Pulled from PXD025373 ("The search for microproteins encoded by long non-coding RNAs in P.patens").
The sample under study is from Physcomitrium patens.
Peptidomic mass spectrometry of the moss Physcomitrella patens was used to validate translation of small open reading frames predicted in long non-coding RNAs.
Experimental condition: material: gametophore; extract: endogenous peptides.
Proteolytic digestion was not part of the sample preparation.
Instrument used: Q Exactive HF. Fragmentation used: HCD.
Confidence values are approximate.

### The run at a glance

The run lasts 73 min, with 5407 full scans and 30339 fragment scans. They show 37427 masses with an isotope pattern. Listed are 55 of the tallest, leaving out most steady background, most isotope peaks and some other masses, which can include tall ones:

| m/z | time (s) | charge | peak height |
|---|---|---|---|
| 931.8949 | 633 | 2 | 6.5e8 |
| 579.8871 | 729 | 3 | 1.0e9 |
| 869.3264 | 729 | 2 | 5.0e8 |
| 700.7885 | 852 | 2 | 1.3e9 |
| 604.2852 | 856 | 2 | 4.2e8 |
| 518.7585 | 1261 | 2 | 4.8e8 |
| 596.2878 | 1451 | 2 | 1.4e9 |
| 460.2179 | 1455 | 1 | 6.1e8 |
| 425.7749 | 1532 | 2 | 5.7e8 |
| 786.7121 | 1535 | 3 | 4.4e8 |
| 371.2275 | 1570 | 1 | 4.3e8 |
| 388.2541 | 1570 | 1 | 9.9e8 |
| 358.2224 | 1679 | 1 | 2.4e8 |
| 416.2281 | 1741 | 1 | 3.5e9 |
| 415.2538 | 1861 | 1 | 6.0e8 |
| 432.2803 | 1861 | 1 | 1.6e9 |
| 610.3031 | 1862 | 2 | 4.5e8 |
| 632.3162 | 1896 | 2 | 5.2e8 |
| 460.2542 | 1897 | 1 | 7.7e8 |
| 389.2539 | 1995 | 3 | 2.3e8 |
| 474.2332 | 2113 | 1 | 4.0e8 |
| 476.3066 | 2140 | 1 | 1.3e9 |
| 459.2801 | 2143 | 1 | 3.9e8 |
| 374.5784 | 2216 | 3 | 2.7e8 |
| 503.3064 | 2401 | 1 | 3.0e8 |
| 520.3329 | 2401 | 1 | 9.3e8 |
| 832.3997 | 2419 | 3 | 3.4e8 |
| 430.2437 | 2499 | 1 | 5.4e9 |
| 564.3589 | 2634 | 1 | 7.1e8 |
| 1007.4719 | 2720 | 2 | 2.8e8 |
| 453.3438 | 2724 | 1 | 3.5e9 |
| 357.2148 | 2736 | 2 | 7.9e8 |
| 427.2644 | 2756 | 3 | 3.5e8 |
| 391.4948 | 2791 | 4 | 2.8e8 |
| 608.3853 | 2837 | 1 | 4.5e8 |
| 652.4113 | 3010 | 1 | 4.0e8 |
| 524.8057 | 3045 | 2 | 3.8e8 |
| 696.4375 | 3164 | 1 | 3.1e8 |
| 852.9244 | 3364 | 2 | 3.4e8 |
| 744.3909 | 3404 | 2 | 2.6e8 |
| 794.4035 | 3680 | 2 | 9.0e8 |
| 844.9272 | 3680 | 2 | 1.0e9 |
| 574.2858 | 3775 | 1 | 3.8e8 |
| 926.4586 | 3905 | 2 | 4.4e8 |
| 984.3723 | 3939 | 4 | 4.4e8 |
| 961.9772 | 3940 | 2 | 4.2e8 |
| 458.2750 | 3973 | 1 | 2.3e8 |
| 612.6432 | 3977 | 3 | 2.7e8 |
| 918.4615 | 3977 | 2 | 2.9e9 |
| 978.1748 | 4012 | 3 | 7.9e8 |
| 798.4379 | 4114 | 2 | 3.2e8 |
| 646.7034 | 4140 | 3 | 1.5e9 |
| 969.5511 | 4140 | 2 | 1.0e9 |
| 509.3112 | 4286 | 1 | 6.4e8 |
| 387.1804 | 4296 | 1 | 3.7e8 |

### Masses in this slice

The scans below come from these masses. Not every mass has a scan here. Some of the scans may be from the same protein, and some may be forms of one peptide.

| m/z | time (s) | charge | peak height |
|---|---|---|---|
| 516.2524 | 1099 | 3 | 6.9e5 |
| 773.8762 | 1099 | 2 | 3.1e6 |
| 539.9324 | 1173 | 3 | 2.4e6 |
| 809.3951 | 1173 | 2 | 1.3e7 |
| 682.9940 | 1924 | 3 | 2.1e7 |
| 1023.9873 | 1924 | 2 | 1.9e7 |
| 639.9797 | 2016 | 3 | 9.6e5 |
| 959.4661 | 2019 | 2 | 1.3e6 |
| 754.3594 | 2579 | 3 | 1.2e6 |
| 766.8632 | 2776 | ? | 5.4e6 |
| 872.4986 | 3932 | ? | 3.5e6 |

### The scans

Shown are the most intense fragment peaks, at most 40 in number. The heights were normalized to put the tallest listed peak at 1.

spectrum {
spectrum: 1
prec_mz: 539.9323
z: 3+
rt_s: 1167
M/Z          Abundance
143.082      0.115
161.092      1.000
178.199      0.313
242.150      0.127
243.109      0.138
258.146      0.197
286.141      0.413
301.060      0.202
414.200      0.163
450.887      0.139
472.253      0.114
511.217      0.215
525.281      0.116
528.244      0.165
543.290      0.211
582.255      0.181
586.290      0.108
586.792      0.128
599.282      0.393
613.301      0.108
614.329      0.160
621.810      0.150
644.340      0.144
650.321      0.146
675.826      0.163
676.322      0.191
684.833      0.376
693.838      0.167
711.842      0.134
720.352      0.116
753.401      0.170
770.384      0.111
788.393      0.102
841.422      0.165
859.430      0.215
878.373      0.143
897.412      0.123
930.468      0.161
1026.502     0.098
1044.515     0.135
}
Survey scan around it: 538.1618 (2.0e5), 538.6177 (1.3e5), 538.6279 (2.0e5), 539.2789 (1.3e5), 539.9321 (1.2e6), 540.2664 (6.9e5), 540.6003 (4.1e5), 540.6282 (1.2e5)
First choice: DGLQNAGSTAKQAGSAAA
ID confidence: 99%
Identified fragments:
- 143.082: y2-18
- 161.092: y2
- 242.150: int LQ
- 243.109: int QN
- 258.146: a3
- 286.141: b3
- 414.200: b4
- 511.217: b5-17
- 528.244: b5
- 582.255: b6-17
- 586.290: b12^2
- 586.792: b12^2 isotope
- 599.282: b6
- 613.301: b13-17^2
- 621.810: b13^2
- 650.321: b14^2
- 684.833: b15-18^2
- 693.838: b15^2
- 720.352: b16-18^2
- 897.412: b10-18

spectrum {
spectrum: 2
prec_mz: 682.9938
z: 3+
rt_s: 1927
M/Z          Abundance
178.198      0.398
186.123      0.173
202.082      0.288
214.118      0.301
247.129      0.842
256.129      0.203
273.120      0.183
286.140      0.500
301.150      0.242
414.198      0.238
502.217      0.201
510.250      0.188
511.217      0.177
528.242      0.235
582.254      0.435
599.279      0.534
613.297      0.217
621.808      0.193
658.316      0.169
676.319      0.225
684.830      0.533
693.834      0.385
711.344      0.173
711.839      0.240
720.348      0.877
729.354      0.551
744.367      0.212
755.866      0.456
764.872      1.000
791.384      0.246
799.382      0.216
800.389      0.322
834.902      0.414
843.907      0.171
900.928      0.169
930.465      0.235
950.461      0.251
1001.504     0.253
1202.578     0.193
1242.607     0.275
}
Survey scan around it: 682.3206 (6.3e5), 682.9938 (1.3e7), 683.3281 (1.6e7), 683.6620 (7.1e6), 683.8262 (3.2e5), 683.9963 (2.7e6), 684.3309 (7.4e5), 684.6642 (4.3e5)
Relative to scan 1, this peptide measures about 429.18 Da heavier. Recurring here: that scan's b3, b4, b5, b6, b13^2 and b15^2.
First choice: DGLQNAGSTAKQAGSAAASNVE
ID confidence: 99%
Identified fragments:
- 186.123: int NV-28
- 202.082: int SN
- 214.118: int NV
- 247.129: y2
- 273.120: int ASN
- 286.140: b3
- 301.150: int SNV
- 414.198: b4
- 502.217: y5-17
- 511.217: b5-17
- 528.242: b5
- 582.254: b6-17
- 599.279: b6
- 613.297: b13-17^2
- 621.808: b13^2
- 684.830: b15-18^2
- 693.834: b15^2
- 720.348: b16-18^2
- 729.354: b16^2
- 755.866: b17-18^2
- 764.872: b17^2
- 791.384: b18-18^2
- 800.389: b18^2
- 834.902: b19-18^2
- 843.907: b19^2
- 900.928: b20^2
- 950.461: b21^2
- 1242.607: b13

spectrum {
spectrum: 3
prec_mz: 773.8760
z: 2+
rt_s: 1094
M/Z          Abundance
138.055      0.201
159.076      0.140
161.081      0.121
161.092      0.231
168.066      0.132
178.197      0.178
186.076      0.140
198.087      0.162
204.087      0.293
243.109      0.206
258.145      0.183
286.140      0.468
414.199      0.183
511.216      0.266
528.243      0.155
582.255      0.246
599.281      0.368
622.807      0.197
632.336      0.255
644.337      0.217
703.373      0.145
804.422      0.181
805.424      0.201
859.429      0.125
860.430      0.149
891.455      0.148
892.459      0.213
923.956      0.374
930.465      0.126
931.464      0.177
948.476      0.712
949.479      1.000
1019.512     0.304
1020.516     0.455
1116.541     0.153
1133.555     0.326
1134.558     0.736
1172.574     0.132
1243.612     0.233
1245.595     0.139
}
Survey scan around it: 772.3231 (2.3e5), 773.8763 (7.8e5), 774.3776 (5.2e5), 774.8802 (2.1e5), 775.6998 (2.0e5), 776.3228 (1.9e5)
Against scan 1, the neutral mass is about 71.04 Da lighter. Shared peaks include that scan's b3, b4, b5, b6 and y2.
First choice: DGLQNAGSTAKQAGSAA
ID confidence: 99%
Identified fragments:
- 159.076: int SA
- 161.092: y2
- 243.109: int QN
- 258.145: a3
- 286.140: b3
- 414.199: b4
- 511.216: b5-17
- 528.243: b5
- 582.255: b6-17
- 599.281: b6
- 632.336: y7
- 703.373: y8
- 804.422: y9
- 891.455: y10
- 930.465: y11-18
- 948.476: y11
- 1019.512: y12
- 1133.555: y13
- 1243.612: y14-18

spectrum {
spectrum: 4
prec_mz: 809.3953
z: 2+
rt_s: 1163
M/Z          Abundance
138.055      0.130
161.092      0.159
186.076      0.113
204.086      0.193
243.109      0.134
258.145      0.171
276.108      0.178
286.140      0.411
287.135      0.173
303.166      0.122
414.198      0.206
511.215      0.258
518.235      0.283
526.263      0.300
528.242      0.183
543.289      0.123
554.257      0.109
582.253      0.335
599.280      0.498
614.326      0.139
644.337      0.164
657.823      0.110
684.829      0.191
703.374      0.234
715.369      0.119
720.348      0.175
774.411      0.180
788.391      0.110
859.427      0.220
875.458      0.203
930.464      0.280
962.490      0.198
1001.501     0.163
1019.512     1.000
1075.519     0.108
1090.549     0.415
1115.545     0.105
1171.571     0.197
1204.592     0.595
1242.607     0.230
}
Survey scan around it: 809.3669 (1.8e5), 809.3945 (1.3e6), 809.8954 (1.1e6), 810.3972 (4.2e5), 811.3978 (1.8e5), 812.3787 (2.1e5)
Same neutral mass as scan 1, at another charge and at about the same time. Recurring here: that scan's b3, b4, b5, b6 and y2.
First choice: DGLQNAGSTAKQAGSAAA
ID confidence: 99%
Identified fragments:
- 161.092: y2
- 243.109: int QN
- 258.145: a3
- 286.140: b3
- 287.135: int AGSA
- 414.198: b4
- 511.215: b5-17
- 528.242: b5
- 582.253: b6-17
- 599.280: b6
- 657.823: y15-18^2
- 684.829: b15-18^2
- 703.374: y8
- 720.348: b16-18^2
- 774.411: y9
- 875.458: y10
- 962.490: y11
- 1001.501: y12-18
- 1019.512: y12
- 1090.549: y13
- 1171.571: b12
- 1204.592: y14
- 1242.607: b13

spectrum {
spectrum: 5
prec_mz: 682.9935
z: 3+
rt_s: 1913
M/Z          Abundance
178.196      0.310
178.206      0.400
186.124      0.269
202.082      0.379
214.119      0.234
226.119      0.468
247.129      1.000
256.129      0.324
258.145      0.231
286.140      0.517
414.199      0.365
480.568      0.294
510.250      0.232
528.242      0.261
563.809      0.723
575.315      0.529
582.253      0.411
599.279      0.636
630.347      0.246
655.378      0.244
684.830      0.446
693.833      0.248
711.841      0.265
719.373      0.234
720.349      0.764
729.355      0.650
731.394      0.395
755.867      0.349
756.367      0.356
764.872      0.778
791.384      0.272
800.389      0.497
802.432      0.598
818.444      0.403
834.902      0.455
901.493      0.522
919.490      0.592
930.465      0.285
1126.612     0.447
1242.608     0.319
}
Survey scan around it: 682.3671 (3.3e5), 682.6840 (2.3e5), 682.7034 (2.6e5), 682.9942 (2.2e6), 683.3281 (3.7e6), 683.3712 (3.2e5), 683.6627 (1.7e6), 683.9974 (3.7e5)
The same precursor as scan 2 and at about the same time. The peaks in common include scan 2's b5, b6, b13, b15^2, b16^2, b17^2, b18^2 and y2.
First choice: DGLQNAGSTAKQAGSAAASNVE
ID confidence: 90%
Identified fragments:
- 186.124: int NV-28
- 202.082: int SN
- 214.119: int NV
- 247.129: y2
- 258.145: a3
- 286.140: b3
- 414.199: b4
- 528.242: b5
- 582.253: b6-17
- 599.279: b6
- 684.830: b15-18^2
- 693.833: b15^2
- 720.349: b16-18^2
- 729.355: b16^2
- 755.867: b17-18^2
- 756.367: b17-18^2 isotope
- 764.872: b17^2
- 791.384: b18-18^2
- 800.389: b18^2
- 834.902: b19-18^2
- 1242.608: b13
Probably co-isolated: YTKPASAVTPQVATGPKSLE (3+), giving y6 630.347, b7 719.373, y7 731.394, y8 802.432, b8 818.444, b9 919.490, y11 1126.612

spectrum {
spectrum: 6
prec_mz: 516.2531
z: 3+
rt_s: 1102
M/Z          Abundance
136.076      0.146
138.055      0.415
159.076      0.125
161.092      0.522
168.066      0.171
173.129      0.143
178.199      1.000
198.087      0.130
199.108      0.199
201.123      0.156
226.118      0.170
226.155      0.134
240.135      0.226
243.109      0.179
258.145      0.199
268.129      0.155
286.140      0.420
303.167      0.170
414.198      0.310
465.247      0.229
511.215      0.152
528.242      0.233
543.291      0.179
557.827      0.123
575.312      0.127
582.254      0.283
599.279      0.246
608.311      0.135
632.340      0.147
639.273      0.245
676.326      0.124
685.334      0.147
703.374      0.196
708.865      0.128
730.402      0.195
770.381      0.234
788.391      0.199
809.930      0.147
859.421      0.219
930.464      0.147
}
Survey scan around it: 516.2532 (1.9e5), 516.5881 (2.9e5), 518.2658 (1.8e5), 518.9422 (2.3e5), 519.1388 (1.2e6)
The same neutral mass as scan 3, at another charge and at about the same time. Shared peaks include scan 3's b3, b4, b5, b6, y2, y7 and y8.
First choice: DGLQNAGSTAKQAGSAA
ID confidence: 90%
Identified fragments:
- 161.092: y2
- 243.109: int NAG
- 258.145: a3
- 268.129: b3-18
- 286.140: b3
- 414.198: b4
- 511.215: b5-17
- 528.242: b5
- 582.254: b6-17
- 599.279: b6
- 632.340: y7
- 639.273: b7-17
- 703.374: y8
- 930.464: y11-18

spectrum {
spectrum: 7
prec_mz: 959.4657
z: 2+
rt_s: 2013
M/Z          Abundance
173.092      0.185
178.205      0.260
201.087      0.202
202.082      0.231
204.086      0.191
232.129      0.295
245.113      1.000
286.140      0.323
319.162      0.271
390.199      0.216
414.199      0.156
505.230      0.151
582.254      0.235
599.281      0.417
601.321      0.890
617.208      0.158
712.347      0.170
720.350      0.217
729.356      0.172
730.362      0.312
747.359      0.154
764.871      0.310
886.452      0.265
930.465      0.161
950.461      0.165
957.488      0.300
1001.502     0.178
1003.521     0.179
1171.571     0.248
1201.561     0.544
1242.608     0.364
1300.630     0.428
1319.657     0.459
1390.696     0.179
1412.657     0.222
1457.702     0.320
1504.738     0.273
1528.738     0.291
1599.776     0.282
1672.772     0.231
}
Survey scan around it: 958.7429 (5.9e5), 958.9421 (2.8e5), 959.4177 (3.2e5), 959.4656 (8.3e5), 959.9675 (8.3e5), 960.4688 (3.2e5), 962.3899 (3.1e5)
Against scan 5, this peptide measures about 129.04 Da lighter. The peaks in common include that scan's b3, b4, b6, b13, b16^2 and b17^2.
First choice: DGLQNAGSTAKQAGSAAASNV
ID confidence: 99%
Identified fragments:
- 173.092: int TA
- 202.082: int SN
- 232.129: y2
- 286.140: b3
- 319.162: y3
- 390.199: y4
- 414.199: b4
- 582.254: b6-17
- 599.281: b6
- 720.350: b16-18^2
- 729.356: b16^2
- 747.359: y9
- 764.871: b17^2
- 950.461: parent-18^2
- 1003.521: y11
- 1171.571: b12
- 1242.608: b13
- 1319.657: y15
- 1390.696: y16
- 1457.702: b16
- 1504.738: y17
- 1528.738: b17
- 1599.776: b18

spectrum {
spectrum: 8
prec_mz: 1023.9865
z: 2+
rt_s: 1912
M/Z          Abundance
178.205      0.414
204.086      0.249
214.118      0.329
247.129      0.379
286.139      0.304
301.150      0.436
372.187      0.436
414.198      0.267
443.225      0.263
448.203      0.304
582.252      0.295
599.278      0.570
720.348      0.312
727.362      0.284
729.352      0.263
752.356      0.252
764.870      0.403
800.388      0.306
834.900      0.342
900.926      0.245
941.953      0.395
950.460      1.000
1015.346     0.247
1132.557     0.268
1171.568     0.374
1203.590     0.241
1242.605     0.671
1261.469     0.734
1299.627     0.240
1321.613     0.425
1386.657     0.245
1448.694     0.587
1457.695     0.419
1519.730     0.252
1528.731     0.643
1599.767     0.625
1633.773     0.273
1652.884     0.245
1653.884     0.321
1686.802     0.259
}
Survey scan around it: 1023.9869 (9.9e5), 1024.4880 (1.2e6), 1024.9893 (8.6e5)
The same neutral mass as scan 5, at another charge and at about the same time. The peaks in common include scan 5's b3, b4, b6, b13, b16^2, b17^2, b18^2 and y2.
First choice: DGLQNAGSTAKQAGSAAASNVE
ID confidence: 99%
Identified fragments:
- 214.118: int NV
- 247.129: y2
- 286.139: b3
- 301.150: int SNV
- 372.187: int ASNV
- 414.198: b4
- 448.203: y4
- 582.252: b6-17
- 599.278: b6
- 720.348: b16-18^2
- 729.352: b16^2
- 764.870: b17^2
- 800.388: b18^2
- 834.900: b19-18^2
- 900.926: b20^2
- 941.953: b21-17^2
- 950.460: b21^2
- 1132.557: y12
- 1171.568: b12
- 1203.590: y13
- 1242.605: b13
- 1299.627: b14
- 1386.657: b15
- 1448.694: y16
- 1457.695: b16
- 1519.730: y17
- 1528.731: b17
- 1599.767: b18
- 1633.773: y18
- 1686.802: b19

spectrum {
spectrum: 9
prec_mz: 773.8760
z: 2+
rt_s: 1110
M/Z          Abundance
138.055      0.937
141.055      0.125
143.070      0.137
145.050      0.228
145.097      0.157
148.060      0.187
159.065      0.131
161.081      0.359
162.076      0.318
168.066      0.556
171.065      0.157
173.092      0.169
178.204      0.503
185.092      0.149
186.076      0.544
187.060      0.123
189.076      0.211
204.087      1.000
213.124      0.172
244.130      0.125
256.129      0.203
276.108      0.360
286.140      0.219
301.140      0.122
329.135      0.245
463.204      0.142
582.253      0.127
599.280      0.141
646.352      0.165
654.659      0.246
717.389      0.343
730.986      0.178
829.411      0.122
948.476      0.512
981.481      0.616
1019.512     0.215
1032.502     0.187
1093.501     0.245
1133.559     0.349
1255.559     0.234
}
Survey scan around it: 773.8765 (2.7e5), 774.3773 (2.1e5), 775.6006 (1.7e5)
The same precursor as scan 3 and at about the same time. Shared peaks include scan 3's b3, b6, y11, y12 and y13.
First choice: DGLQNAGSTAKQAGSAA
ID confidence: 90%
Identified fragments:
- 286.140: b3
- 582.253: b6-17
- 599.280: b6
- 948.476: y11
- 1019.512: y12
- 1133.559: y13

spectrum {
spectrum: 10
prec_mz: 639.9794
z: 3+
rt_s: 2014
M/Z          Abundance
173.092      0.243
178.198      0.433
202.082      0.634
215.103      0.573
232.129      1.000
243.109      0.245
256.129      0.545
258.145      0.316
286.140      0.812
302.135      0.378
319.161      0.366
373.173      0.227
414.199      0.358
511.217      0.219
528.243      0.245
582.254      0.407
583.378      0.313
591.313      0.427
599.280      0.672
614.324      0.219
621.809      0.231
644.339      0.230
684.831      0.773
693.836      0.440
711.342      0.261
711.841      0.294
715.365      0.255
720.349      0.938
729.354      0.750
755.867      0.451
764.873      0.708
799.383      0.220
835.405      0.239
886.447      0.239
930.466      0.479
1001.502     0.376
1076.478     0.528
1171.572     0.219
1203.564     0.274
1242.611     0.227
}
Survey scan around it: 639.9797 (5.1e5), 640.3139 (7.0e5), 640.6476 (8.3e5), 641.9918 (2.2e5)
The same neutral mass as scan 7, in a different charge state and at about the same time. Recurring here: scan 7's b4, b6, b12, b13, b16^2, b17^2, y2 and y3.
First choice: DGLQNAGSTAKQAGSAAASNV
ID confidence: 99%
Identified fragments:
- 173.092: int TA
- 202.082: int SN
- 215.103: y2-17
- 232.129: y2
- 243.109: int QN
- 258.145: a3
- 286.140: b3
- 302.135: y3-17
- 319.161: y3
- 373.173: y4-17
- 414.199: b4
- 511.217: b5-17
- 528.243: b5
- 582.254: b6-17
- 599.280: b6
- 621.809: b13^2
- 684.831: b15-18^2
- 693.836: b15^2
- 720.349: b16-18^2
- 729.354: b16^2
- 755.867: b17-18^2
- 764.873: b17^2
- 1171.572: b12
- 1242.611: b13

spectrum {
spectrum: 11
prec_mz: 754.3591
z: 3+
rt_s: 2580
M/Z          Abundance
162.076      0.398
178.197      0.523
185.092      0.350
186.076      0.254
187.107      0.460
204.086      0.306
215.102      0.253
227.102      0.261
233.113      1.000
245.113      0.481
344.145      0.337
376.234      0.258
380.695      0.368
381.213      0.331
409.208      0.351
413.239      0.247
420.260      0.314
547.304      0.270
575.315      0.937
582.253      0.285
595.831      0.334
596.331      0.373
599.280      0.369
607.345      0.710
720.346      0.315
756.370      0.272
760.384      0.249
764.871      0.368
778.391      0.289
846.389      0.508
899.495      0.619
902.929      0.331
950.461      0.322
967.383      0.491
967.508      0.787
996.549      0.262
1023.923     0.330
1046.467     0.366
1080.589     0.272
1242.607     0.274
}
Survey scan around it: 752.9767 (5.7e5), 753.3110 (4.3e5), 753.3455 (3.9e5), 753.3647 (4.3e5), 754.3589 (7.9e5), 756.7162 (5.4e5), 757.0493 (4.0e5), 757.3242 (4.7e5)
Relative to scan 2, this peptide measures about 214.10 Da heavier. The peaks in common include that scan's b6, b13, b17^2 and b21^2.
First choice: DGLQNAGSTAKQAGSAAASNVEDV
ID confidence: 60%
Competing matches: something else (prob. 40%)
Identified fragments:
- 215.102: y2-18
- 233.113: y2
- 344.145: y3-18
- 582.253: b6-17
- 599.280: b6
- 720.346: b16-18^2
- 764.871: b17^2
- 950.461: b21^2
- 1242.607: b13

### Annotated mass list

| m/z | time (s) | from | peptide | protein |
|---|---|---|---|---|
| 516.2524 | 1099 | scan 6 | DGLQNAGSTAKQAGSAA | Uncharacterized protein (A0A2K1IX92) |
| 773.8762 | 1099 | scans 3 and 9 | DGLQNAGSTAKQAGSAA | Uncharacterized protein (A0A2K1IX92) |
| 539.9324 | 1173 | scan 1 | DGLQNAGSTAKQAGSAAA | Uncharacterized protein (A0A2K1IX92) |
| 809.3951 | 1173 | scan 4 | DGLQNAGSTAKQAGSAAA | Uncharacterized protein (A0A2K1IX92) |
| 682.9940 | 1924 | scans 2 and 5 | DGLQNAGSTAKQAGSAAASNVE | Uncharacterized protein (A0A2K1IX92) |
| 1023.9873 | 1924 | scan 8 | DGLQNAGSTAKQAGSAAASNVE | Uncharacterized protein (A0A2K1IX92) |
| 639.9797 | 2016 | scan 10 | DGLQNAGSTAKQAGSAAASNV | Uncharacterized protein (A0A2K1IX92) |
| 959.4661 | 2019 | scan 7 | DGLQNAGSTAKQAGSAAASNV | Uncharacterized protein (A0A2K1IX92) |
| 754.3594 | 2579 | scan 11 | DGLQNAGSTAKQAGSAAASNVEDV (uncertain) | Uncharacterized protein (A0A2K1IX92), if the peptide is right |
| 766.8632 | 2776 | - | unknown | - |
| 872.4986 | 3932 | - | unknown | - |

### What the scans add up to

- Scans 1, 2, 3, 4, 5, 6, 7, 8, 9 and 10: 4 peptides of Uncharacterized protein (LOC112272658, A0A2K1IX92). These scans cover residues 129-150 of its 278 residues. Scan 11 may belong here too.